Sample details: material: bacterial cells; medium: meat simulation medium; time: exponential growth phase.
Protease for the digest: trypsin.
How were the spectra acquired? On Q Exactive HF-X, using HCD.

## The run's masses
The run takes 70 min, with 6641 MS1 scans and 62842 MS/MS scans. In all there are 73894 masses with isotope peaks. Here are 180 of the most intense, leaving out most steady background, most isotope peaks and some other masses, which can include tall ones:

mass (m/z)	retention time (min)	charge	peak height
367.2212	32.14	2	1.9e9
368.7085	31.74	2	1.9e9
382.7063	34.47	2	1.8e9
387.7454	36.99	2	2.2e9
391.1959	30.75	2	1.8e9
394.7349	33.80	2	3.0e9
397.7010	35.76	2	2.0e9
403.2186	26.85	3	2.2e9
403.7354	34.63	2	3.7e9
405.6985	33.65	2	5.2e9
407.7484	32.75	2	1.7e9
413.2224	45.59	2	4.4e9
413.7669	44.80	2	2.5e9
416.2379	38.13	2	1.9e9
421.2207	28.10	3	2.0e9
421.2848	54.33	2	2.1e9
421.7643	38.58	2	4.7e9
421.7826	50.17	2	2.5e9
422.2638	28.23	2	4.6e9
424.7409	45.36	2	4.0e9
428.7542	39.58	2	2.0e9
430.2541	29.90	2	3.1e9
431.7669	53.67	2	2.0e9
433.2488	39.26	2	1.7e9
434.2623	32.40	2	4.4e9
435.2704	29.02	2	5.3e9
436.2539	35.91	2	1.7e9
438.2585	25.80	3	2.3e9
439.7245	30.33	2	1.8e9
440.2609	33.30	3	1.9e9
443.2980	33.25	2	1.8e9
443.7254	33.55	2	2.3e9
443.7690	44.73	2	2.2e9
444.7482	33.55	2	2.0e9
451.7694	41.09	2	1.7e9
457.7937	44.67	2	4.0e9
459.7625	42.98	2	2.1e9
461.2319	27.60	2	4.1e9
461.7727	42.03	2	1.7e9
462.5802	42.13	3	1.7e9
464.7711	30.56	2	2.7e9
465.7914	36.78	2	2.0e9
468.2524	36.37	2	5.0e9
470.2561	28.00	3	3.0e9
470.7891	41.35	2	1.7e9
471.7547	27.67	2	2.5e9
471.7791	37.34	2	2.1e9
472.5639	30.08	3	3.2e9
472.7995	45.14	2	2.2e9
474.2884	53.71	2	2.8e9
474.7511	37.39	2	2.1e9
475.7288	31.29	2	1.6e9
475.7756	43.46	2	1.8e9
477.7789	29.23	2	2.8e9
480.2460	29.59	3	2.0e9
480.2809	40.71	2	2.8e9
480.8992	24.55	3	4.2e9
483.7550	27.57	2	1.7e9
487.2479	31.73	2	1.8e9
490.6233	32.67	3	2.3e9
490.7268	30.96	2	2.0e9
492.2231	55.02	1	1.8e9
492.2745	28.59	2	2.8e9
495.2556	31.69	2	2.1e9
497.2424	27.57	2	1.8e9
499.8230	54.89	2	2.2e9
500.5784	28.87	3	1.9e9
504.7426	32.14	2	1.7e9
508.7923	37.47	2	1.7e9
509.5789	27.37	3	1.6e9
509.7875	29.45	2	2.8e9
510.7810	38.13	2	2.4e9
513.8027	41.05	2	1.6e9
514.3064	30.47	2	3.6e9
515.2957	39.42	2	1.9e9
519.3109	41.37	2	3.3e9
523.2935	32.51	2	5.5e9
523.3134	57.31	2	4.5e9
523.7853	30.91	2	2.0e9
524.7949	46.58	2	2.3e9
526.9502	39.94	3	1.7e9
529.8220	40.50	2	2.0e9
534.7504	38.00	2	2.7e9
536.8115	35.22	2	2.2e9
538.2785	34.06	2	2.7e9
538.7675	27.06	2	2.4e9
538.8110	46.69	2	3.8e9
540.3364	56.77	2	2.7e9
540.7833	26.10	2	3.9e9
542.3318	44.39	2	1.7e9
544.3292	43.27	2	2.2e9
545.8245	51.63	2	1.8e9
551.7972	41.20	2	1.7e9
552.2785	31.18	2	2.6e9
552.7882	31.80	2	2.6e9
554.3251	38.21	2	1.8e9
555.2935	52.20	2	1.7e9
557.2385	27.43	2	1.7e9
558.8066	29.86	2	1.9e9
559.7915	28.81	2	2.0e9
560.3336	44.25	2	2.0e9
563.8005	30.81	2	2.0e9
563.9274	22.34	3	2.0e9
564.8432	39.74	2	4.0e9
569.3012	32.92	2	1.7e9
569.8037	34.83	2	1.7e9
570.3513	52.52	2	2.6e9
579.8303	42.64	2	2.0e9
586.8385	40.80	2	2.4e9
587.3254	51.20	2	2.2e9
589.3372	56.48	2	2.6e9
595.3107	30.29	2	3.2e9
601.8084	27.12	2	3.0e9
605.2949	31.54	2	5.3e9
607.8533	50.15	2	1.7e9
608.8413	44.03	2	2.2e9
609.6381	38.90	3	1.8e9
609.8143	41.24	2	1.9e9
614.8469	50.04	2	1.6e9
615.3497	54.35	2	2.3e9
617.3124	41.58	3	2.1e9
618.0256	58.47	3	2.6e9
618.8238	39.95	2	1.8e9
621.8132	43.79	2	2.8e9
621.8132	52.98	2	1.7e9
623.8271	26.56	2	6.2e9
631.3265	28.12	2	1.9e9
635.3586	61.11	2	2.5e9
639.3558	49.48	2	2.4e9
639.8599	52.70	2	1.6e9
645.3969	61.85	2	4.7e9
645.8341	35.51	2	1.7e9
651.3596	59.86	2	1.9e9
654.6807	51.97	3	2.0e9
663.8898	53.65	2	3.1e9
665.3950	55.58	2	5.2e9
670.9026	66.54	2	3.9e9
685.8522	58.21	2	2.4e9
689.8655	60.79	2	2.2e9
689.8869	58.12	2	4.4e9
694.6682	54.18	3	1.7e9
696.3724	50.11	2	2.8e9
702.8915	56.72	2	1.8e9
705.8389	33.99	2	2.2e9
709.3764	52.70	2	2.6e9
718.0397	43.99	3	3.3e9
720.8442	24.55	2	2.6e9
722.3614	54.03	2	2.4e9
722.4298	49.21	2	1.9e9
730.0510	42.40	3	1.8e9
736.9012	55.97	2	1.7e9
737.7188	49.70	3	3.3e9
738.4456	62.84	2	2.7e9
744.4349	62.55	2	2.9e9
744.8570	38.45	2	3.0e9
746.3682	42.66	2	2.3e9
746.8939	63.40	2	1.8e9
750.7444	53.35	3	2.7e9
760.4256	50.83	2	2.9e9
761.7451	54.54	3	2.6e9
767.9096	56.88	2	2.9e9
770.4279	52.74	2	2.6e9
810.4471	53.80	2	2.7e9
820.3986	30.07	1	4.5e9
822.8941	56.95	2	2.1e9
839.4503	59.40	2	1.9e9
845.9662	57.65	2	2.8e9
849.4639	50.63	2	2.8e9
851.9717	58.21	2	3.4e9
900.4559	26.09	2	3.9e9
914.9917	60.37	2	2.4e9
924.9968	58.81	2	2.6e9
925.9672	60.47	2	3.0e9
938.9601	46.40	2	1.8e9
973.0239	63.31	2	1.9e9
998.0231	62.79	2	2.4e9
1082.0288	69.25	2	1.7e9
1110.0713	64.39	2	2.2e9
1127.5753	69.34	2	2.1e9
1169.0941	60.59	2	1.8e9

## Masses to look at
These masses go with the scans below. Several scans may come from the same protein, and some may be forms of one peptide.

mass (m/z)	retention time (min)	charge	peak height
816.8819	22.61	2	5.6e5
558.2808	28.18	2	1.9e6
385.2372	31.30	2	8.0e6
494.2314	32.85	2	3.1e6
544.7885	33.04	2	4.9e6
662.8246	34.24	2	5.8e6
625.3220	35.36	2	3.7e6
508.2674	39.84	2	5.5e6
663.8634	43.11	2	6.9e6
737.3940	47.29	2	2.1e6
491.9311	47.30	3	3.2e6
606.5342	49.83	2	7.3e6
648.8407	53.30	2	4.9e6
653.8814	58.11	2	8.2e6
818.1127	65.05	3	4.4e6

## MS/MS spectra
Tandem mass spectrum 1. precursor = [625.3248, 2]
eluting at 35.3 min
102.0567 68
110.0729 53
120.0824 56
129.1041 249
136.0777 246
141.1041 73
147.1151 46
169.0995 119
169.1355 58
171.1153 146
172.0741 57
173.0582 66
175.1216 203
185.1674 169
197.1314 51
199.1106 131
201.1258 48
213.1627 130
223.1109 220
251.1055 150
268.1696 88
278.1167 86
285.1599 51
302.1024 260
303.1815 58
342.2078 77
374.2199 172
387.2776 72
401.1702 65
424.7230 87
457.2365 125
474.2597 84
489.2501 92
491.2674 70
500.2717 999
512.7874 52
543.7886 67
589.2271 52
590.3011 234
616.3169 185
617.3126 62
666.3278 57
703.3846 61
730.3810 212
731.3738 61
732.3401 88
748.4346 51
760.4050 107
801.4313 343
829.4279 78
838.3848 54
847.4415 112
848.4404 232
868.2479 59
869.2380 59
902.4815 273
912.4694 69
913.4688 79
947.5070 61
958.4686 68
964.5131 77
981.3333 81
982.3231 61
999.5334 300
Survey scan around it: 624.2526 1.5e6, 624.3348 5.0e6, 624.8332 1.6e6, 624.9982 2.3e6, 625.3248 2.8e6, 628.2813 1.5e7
What each peak is: 175.1216 [y1 +R]; 387.2776 [y3 +LV]; 801.4313 [y7]; 902.4815 [y8 +T]; 999.5334 [y9 +P]; 500.2717 [y9^2+]; 543.7886 [y10^2+ +S]; 251.1055 [b2 +YS]; 491.2674 [y9-H2O^2+]; 223.1109 [a2]; 616.3169 [parent-H2O^2+]; 171.1153 [internal-PT-CO]; 185.1674 [internal-LV-CO]; 199.1106 [internal-PT]; 213.1627 [internal-LV]; 136.0777 [imm(Y)]
Top hit: YSPTANNDLVR
Reliability: highly likely

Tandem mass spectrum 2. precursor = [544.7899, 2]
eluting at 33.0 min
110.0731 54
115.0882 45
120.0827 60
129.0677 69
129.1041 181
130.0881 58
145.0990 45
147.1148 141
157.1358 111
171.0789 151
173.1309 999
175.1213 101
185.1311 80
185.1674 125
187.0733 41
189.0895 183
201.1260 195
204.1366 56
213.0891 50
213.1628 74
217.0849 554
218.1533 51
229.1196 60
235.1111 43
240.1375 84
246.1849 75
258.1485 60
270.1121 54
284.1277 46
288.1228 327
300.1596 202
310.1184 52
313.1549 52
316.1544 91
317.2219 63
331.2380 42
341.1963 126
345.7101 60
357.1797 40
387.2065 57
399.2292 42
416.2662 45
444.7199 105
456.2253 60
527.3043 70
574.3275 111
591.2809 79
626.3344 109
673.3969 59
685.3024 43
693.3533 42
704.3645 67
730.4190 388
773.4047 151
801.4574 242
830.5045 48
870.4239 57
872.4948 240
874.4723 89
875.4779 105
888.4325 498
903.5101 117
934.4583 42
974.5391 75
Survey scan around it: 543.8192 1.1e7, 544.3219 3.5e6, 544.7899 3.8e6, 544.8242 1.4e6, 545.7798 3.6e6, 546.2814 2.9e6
What each peak is: 147.1148 [y1 +K]; 218.1533 [y2 +A]; 331.2380 [y3 +L]; 574.3275 [y5 +NE]; 673.3969 [y6 +V]; 730.4190 [y7 +G]; 801.4574 [y8 +A]; 872.4948 [y9 +A]; 217.0849 [b2 +TD]; 288.1228 [b3 +A]; 129.1041 [y1-H2O]; 130.0881 [y1-NH3]; 201.1260 [y2-NH3]; 270.1121 [b3-H2O]; 189.0895 [a2]; 357.1797 [internal-NEL]
Top hit: TDAAGVNELAK
Reliability: almost certain
Another precursor seems to contribute: GVTELSAEER (2+, m/z 545.78): 175.1213 [y1]; 258.1485 [b3]; 591.2809 [y5]; 704.3645 [y6]; 934.4583 [y8]

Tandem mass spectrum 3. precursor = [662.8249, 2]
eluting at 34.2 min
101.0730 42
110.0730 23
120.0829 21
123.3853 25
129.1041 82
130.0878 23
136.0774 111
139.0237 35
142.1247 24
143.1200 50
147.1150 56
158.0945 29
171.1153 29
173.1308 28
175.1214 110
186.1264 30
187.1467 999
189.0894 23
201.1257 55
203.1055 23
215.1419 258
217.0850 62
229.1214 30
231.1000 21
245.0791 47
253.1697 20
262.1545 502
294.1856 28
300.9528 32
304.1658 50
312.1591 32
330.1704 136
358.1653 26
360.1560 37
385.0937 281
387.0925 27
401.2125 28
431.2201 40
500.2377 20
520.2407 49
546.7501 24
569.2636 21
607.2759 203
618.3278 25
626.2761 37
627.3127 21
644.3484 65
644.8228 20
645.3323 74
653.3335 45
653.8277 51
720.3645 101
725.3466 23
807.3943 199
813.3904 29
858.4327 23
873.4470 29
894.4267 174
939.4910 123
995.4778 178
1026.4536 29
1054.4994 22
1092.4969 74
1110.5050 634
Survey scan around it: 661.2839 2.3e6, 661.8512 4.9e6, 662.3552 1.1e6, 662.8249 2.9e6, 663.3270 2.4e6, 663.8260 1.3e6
What each peak is: 175.1214 [y1 +R]; 304.1658 [y2 +E]; 520.2407 [y4 +SE]; 607.2759 [y5 +S]; 720.3645 [y6 +I]; 807.3943 [y7 +S]; 894.4267 [y8 +S]; 995.4778 [y9 +T]; 1110.5050 [y10 +D]; 215.1419 [b2 +TI]; 330.1704 [b3 +D]; 431.2201 [b4 +T]; 158.0945 [y1-NH3]; 1092.4969 [y10-H2O]; 546.7501 [y10-H2O^2+]; 312.1591 [b3-H2O]; 500.2377 [b5-H2O]; 187.1467 [a2]; 173.1308 [internal-SI-CO]; 189.0894 [internal-TS]; 201.1257 [internal-SI]; 217.0850 [internal-DT]; 229.1214 [internal-ID]
Top hit: TIDTSSISSEER
Reliability: almost certain

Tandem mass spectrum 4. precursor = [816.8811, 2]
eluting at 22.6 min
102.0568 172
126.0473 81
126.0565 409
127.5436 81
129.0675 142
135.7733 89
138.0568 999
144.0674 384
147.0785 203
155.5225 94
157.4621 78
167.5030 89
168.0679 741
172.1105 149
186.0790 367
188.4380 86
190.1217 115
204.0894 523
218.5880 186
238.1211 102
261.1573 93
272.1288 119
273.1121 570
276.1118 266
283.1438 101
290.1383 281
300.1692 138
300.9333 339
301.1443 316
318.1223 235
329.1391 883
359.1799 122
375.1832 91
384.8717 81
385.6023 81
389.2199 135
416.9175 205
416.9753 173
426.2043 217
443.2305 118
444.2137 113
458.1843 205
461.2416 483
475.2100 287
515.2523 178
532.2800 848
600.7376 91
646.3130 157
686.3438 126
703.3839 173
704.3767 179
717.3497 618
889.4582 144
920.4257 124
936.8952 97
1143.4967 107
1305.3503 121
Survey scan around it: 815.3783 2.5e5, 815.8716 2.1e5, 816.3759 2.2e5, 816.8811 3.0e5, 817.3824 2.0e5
What each peak is: no ion series assigned
Top hit: none found

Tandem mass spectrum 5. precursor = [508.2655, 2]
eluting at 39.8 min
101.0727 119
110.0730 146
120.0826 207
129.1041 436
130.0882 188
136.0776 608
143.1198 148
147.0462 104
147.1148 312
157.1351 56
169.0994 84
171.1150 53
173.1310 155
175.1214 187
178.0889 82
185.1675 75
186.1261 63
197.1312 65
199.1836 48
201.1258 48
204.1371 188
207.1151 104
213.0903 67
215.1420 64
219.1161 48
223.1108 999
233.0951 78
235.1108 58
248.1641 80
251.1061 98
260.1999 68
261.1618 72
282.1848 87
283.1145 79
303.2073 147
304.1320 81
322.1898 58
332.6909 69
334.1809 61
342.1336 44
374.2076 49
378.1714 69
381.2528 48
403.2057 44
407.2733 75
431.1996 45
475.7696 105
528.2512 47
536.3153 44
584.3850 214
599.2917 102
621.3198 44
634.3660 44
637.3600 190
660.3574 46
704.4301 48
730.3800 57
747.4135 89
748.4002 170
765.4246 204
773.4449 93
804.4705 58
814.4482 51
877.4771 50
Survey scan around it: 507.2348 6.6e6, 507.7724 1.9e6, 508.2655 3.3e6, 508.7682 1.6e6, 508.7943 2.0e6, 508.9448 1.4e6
What each peak is: 147.1148 [y1 +K]; 260.1999 [y2 +I]; 407.2733 [y3 +F]; 536.3153 [y4 +E]; 637.3600 [y5 +T]; 765.4246 [y6 +Q]; 251.1061 [b2 +SY]; 129.1041 [y1-H2O]; 130.0882 [y1-NH3]; 747.4135 [y6-H2O]; 748.4002 [y6-NH3]; 374.2076 [y6-H2O^2+]; 233.0951 [b2-H2O]; 223.1108 [a2]; 261.1618 [internal-FI]; 378.1714 [internal-TEF]; 101.0727 [imm(Q)]; 120.0826 [imm(F)]; 136.0776 [imm(Y)]
Top hit: SYQTEFIK
Reliability: almost certain

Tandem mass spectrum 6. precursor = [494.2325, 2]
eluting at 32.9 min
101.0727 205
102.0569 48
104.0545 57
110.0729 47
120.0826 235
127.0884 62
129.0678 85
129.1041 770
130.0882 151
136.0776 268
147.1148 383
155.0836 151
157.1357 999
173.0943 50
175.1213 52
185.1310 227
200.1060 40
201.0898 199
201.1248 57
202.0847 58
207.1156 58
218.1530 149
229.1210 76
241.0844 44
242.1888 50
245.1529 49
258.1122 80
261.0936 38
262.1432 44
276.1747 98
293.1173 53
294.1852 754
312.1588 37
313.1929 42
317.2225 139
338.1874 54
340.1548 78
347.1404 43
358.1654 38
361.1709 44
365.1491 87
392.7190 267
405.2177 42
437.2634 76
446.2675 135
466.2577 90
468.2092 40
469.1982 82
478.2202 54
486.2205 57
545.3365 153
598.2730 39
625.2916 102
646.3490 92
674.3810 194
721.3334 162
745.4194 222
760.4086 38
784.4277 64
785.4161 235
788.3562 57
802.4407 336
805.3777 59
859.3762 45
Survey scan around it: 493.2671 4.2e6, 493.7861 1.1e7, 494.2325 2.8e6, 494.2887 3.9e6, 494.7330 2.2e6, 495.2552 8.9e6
What each peak is: 147.1148 [y1 +K]; 262.1432 [y2 +D]; 478.2202 [y4 +SE]; 625.2916 [y5 +F]; 788.3562 [y6 +Y]; 129.0678 [b2 +GA]; 200.1060 [b3 +A]; 129.1041 [y1-H2O]; 130.0882 [y1-NH3]; 101.0727 [a2]; 102.0569 [imm(E)]; 120.0826 [imm(F)]; 136.0776 [imm(Y)]
Top hit: GAAYFSEDK
Reliability: almost certain
Another precursor seems to contribute: AIQEVEVAK (2+, m/z 493.79): 185.1310 [b2]; 218.1530 [y2]; 313.1929 [b3]; 317.2225 [y3]; 446.2675 [y4]; 545.3365 [y5]; 674.3810 [y6]; 802.4407 [y7]

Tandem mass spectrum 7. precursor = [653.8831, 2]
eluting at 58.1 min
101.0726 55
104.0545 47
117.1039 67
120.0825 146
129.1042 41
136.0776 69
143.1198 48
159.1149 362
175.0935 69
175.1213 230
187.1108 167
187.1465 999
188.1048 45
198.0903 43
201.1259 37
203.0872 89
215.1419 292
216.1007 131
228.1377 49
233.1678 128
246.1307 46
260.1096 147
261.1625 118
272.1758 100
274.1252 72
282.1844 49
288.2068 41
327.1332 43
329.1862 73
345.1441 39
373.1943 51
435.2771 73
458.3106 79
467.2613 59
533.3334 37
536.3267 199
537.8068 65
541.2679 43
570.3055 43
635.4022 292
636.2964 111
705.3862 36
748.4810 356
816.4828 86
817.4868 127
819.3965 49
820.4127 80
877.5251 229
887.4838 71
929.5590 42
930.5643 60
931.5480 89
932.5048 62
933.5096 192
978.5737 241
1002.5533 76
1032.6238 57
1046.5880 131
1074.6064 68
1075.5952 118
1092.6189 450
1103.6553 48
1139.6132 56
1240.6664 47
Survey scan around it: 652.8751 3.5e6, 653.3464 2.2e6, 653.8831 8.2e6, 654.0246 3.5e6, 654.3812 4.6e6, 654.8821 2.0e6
What each peak is: 175.1213 [y1 +R]; 288.2068 [y2 +L]; 435.2771 [y3 +F]; 536.3267 [y4 +T]; 635.4022 [y5 +V]; 748.4810 [y6 +I]; 877.5251 [y7 +E]; 978.5737 [y8 +T]; 1092.6189 [y9 +N]; 215.1419 [b2 +TL]; 329.1862 [b3 +N]; 1074.6064 [y9-H2O]; 1075.5952 [y9-NH3]; 537.8068 [y9-H2O^2+]; 541.2679 [b5-H2O]; 187.1465 [a2]; 188.1048 [internal-NT-CO]; 198.0903 [internal-NT-H2O]; 201.1259 [internal-VT]; 216.1007 [internal-NT]; 228.1377 [internal-LN]; 233.1678 [internal-FL-CO]; 261.1625 [internal-FL]; 327.1332 [internal-NTE-H2O]; 345.1441 [internal-NTE]; 120.0825 [imm(F)]
Top hit: TLNTEIVTFLR
Reliability: almost certain

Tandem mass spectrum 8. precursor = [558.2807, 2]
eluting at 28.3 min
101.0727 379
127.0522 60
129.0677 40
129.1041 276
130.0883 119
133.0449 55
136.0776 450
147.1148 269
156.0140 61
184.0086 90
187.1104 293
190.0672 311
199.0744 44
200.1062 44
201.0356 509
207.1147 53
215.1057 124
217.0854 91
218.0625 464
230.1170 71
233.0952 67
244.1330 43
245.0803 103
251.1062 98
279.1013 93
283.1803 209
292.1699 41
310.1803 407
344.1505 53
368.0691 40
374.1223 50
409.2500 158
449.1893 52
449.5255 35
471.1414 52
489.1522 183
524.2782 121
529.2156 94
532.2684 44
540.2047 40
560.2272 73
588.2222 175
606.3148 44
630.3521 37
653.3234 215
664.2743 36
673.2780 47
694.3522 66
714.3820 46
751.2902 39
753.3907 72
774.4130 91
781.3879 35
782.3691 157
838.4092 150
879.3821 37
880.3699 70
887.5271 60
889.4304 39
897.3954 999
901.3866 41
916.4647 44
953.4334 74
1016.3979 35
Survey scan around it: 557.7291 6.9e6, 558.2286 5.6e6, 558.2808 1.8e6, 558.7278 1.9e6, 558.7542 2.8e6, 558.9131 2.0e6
Relative to scan 6, this peptide measures about 128.10 Da heavier. The peaks in common include that scan's b2, b3 and y1. Moved by the same mass: scan 6's y4 to 606.3148 (y5 here), y5 to 753.3907 (y6 here), y6 to 916.4647 (y7 here).
What each peak is: 147.1148 [y1 +K]; 606.3148 [y5]; 753.3907 [y6 +F]; 916.4647 [y7 +Y]; 129.0677 [b2 +GA]; 200.1062 [b3 +A]; 129.1041 [y1-H2O]; 130.0883 [y1-NH3]; 101.0727 [a2]; 136.0776 [imm(Y)]
Top hit: GAAYFSEDKK
Reliability: almost certain
Another precursor seems to contribute: GC(+57.02)NEEDVYK (2+, m/z 557.24): 218.0625 [b2]; 310.1803 [y2]; 409.2500 [y3]; 524.2782 [y4]; 653.3234 [y5]; 782.3691 [y6]

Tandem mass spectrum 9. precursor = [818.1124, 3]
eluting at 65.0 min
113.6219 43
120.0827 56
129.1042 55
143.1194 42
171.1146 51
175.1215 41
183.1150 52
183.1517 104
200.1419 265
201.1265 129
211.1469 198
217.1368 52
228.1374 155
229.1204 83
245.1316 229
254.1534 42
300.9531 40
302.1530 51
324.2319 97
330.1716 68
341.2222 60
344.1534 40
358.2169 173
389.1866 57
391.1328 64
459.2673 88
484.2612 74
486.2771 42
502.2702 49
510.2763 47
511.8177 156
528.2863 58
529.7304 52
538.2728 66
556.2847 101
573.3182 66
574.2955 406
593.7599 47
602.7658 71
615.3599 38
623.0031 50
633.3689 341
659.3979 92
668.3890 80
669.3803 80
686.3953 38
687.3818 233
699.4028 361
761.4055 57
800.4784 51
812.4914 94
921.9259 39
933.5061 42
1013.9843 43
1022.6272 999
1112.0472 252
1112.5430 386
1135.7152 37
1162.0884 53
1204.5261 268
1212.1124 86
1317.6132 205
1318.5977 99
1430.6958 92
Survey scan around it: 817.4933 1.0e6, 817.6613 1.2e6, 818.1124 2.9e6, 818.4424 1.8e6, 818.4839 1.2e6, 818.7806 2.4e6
What each peak is: 175.1215 [y1 +R]; 245.1316 [y3^2+ +WQ]; 699.4028 [y5 +PL]; 812.4914 [y6 +L]; 1022.6272 [y8 +PL]; 511.8177 [y8^2+]; 1135.7152 [y9 +I]; 1204.5261 [b11]; 602.7658 [b11^2+]; 1317.6132 [b12 +L]; 1430.6958 [b13 +I]; 529.7304 [b9-H2O^2+]; 593.7599 [b11-H2O^2+]; 324.2319 [internal-LIP]
Top hit: KWDEDTATEAGLIPLLPLWQR
Reliability: highly likely

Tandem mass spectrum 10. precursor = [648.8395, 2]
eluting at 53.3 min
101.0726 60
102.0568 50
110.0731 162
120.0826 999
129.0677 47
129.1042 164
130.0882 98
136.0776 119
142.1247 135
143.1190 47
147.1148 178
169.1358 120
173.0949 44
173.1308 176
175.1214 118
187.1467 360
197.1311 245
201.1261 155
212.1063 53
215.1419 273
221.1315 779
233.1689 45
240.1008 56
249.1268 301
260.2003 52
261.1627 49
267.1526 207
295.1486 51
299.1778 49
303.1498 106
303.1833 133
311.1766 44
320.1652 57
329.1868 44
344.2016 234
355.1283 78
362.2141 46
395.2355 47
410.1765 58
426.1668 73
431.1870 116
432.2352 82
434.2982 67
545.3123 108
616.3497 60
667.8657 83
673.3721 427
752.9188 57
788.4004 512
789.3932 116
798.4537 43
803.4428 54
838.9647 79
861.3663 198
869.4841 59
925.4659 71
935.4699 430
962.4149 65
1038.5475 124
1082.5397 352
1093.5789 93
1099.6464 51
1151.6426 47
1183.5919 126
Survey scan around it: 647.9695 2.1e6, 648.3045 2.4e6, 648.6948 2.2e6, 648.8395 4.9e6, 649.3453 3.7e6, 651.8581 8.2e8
What each peak is: 175.1214 [y1 +R]; 303.1833 [y2 +Q]; 545.3123 [y4 +LE]; 616.3497 [y5 +A]; 673.3721 [y6 +G]; 788.4004 [y7 +D]; 935.4699 [y8 +F]; 1082.5397 [y9 +F]; 1183.5919 [y10 +T]; 215.1419 [b2 +IT]; 362.2141 [b3 +F]; 197.1311 [b2-H2O]; 344.2016 [b3-H2O]; 187.1467 [a2]; 129.0677 [internal-GA]; 221.1315 [internal-TF-CO]; 249.1268 [internal-TF]; 267.1526 [internal-FF-CO]; 295.1486 [internal-FF]; 410.1765 [internal-FFD]; 101.0726 [imm(Q)]; 102.0568 [imm(E)]; 120.0826 [imm(F)]
Top hit: ITFFDGALEQR
Reliability: almost certain

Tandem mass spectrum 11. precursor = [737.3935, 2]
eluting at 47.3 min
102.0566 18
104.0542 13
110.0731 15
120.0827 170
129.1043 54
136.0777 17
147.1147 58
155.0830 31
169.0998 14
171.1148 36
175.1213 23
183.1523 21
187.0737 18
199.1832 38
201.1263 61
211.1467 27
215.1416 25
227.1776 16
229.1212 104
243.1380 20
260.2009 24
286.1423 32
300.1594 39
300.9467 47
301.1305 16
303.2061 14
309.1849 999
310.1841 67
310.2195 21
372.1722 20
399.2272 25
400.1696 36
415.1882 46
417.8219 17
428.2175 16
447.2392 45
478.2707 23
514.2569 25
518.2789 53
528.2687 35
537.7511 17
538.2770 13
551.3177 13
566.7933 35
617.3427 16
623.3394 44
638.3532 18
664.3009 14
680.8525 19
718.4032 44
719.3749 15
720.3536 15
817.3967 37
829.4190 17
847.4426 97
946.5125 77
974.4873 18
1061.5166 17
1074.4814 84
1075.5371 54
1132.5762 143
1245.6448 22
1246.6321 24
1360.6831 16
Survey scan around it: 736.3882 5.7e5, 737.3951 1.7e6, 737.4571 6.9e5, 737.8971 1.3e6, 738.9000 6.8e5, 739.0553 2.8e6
What each peak is: 147.1147 [y1 +K]; 310.1841 [y2 +Y]; 447.2392 [y3 +H]; 518.2789 [y4 +A]; 617.3427 [y5 +V]; 718.4032 [y6 +T]; 847.4426 [y7 +E]; 946.5125 [y8 +V]; 1075.5371 [y9 +E]; 538.2770 [y9^2+]; 1132.5762 [y10 +G]; 566.7933 [y10^2+]; 1245.6448 [y11 +I]; 623.3394 [y11^2+]; 1360.6831 [y12 +D]; 680.8525 [y12^2+]; 229.1212 [b2 +ID]; 399.2272 [b4 +IG]; 528.2687 [b5 +E]; 129.1043 [y1-H2O]; 829.4190 [y7-H2O]; 201.1263 [a2]; 286.1423 [internal-DIG]; 300.1594 [internal-IGE]; 372.1722 [internal-AHY]; 415.1882 [internal-DIGE]; 102.0566 [imm(E)]; 110.0731 [imm(H)]; 136.0777 [imm(Y)]
Top hit: IDIGEVETVAHYK
Reliability: almost certain

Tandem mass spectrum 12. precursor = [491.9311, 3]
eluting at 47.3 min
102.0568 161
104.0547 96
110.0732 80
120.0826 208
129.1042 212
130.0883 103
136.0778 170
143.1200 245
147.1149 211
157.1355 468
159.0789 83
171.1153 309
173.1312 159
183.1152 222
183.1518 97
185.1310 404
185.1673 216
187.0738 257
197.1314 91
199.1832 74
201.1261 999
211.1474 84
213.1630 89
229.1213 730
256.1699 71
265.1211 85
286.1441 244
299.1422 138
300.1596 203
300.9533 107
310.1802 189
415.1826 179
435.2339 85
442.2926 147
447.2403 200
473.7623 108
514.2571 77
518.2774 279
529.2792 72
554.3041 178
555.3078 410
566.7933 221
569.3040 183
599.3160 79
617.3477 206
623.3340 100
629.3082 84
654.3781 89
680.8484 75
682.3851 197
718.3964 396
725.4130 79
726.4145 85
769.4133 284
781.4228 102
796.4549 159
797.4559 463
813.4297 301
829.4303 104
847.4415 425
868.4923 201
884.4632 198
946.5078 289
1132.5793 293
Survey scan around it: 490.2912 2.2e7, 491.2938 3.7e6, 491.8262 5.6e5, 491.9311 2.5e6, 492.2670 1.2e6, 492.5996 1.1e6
The same neutral mass as scan 11, in a different charge state and at about the same time. Recurring here: that scan's y5, y6, y7, y8, y10, y10^2+, y11^2+ and y12^2+.
What each peak is: 147.1149 [y1 +K]; 310.1802 [y2 +Y]; 447.2403 [y3 +H]; 518.2774 [y4 +A]; 617.3477 [y5 +V]; 718.3964 [y6 +T]; 847.4415 [y7 +E]; 946.5078 [y8 +V]; 473.7623 [y8^2+]; 1132.5793 [y10 +GE]; 566.7933 [y10^2+]; 623.3340 [y11^2+ +I]; 680.8484 [y12^2+ +D]; 229.1213 [b2 +ID]; 129.1042 [y1-H2O]; 130.0883 [y1-NH3]; 829.4303 [y7-H2O]; 529.2792 [y9-H2O^2+]; 201.1261 [a2]; 286.1441 [internal-DIG]; 300.1596 [internal-IGE]; 102.0568 [imm(E)]; 110.0732 [imm(H)]; 136.0778 [imm(Y)]
Top hit: IDIGEVETVAHYK
Reliability: almost certain
Another precursor seems to contribute: VAMLSFSTK (2+, m/z 492.27): 171.1153 [b2]; 569.3040 [y5]; 682.3851 [y6]; 813.4297 [y7]; 884.4632 [y8]

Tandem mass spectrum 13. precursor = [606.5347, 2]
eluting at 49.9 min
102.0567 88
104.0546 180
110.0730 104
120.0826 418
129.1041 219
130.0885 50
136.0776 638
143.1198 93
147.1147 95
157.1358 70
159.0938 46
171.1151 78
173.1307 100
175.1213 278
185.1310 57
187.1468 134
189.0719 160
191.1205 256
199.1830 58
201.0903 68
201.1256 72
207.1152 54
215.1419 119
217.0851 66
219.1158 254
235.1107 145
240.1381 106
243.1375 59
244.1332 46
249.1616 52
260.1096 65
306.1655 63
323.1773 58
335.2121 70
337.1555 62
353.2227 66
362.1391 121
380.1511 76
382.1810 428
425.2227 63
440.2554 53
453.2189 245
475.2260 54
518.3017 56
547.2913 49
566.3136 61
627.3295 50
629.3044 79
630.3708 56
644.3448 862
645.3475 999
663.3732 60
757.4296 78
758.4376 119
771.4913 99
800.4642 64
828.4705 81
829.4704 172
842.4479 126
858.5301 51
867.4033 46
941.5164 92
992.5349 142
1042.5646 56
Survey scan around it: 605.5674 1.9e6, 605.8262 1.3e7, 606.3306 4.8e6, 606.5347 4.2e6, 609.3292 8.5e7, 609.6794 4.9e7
What each peak is: no ion series assigned
Top hit: unassigned

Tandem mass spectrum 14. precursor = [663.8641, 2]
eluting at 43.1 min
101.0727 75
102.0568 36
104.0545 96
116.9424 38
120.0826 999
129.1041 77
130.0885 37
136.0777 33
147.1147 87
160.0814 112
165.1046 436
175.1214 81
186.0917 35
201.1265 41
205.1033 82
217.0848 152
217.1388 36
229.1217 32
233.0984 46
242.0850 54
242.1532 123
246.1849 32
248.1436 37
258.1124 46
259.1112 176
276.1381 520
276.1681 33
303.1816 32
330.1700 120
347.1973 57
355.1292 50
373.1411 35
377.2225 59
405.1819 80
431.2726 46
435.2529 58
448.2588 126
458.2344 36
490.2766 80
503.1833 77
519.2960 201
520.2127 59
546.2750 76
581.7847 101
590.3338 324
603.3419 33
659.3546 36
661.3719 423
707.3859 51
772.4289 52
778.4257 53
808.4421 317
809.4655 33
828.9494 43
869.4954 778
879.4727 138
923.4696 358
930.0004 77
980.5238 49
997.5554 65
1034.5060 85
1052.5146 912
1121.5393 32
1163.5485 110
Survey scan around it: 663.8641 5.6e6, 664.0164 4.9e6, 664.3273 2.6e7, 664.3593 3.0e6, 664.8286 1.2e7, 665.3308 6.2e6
What each peak is: 175.1214 [y1 +R]; 303.1816 [y3 +GA]; 546.2750 [y5 +NE]; 659.3546 [y6 +I]; 869.4954 [y8 +PL]; 435.2529 [y8^2+]; 997.5554 [y9 +Q]; 217.0848 [b2 +TD]; 330.1700 [b3 +I]; 458.2344 [b4 +Q]; 980.5238 [y9-NH3]; 490.2766 [y9-H2O^2+]; 101.0727 [imm(Q)]; 102.0568 [imm(E)]
Top hit: TDIQPLINEGAR
Reliability: almost certain
Another precursor seems to contribute: FQEDFAAAATTR (2+, m/z 664.33): 276.1381 [b2]; 276.1681 [y2]; 377.2225 [y3]; 405.1819 [b3]; 448.2588 [y4]; 519.2960 [y5]; 520.2127 [b4]; 590.3338 [y6]; 661.3719 [y7]; 808.4421 [y8]; 923.4696 [y9]; 1052.5146 [y10]

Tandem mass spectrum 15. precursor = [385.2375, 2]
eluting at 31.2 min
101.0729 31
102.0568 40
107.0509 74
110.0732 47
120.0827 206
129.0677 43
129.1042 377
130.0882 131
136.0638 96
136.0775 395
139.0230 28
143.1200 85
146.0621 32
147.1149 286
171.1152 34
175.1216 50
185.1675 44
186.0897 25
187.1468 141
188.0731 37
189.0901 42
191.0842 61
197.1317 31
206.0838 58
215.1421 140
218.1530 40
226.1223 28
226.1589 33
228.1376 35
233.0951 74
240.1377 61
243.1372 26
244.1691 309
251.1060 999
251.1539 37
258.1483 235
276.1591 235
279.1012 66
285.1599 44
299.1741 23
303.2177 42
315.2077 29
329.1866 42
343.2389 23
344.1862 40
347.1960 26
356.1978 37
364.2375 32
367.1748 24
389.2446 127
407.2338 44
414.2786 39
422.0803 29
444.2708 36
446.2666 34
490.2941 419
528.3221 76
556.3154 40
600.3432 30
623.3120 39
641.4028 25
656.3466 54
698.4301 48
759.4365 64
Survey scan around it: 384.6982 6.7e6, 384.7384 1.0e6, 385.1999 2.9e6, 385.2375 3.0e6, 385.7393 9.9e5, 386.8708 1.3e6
What each peak is: 147.1149 [y1 +K]; 244.1691 [y2 +P]; 343.2389 [y3 +V]; 414.2786 [y4 +A]; 528.3221 [y5 +N]; 641.4028 [y6 +L]; 698.4301 [y7 +G]; 129.0677 [b2 +AG]; 356.1978 [b4 +LN]; 129.1042 [y1-H2O]; 130.0882 [y1-NH3]; 226.1589 [y2-H2O]; 101.0729 [a2]
Top hit: AGLNAVPK
Reliability: almost certain

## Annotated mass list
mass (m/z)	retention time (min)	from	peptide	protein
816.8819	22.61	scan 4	unlabelled	-
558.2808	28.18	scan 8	GAAYFSEDKK	Acyl-CoA dehydratase activase-related protein (A0AAW9JT65)
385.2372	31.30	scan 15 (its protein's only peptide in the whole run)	AGLNAVPK	Amino acid ABC transporter permease (A0AAW9JKZ7) (rests on one peptide)
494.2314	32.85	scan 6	GAAYFSEDK	Acyl-CoA dehydratase activase-related protein (A0AAW9JT65)
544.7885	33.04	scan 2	TDAAGVNELAK	Acyl-CoA dehydratase activase-related protein (A0AAW9JT65)
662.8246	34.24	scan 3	TIDTSSISSEER	Acyl-CoA dehydratase activase-related protein (A0AAW9JT65)
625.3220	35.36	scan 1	YSPTANNDLVR	Acyl-CoA dehydratase activase-related protein (A0AAW9JT65)
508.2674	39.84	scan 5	SYQTEFIK	Diphthine--ammonia ligase (A0AAW9K7D1)
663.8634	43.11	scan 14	TDIQPLINEGAR	Acyl-CoA dehydratase activase-related protein (A0AAW9JT65)
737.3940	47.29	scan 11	IDIGEVETVAHYK	Acyl-CoA dehydratase activase-related protein (A0AAW9JT65)
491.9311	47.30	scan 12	IDIGEVETVAHYK	Acyl-CoA dehydratase activase-related protein (A0AAW9JT65)
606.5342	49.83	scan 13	unlabelled	-
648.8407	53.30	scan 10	ITFFDGALEQR	Acyl-CoA dehydratase activase-related protein (A0AAW9JT65)
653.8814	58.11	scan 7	TLNTEIVTFLR	Diphthine--ammonia ligase (A0AAW9K7D1)
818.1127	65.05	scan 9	KWDEDTATEAGLIPLLPLWQR	Diphthine--ammonia ligase (A0AAW9K7D1)

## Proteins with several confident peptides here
- Scans 1, 2, 3, 6, 8, 10, 11, 12 and 14: 8 peptides of Acyl-CoA dehydratase activase-related protein (RAK27_08975, A0AAW9JT65). These scans cover residues 110-120, 142-152, 170-181, 253-262, 395-407, 992-1003 and 1232-1242 of its 1426 residues.
- Scans 5, 7 and 9: 3 peptides of Diphthine--ammonia ligase (RAK27_10845, A0AAW9K7D1). These scans cover residues 84-91, 116-136 and 171-181 of its 227 residues.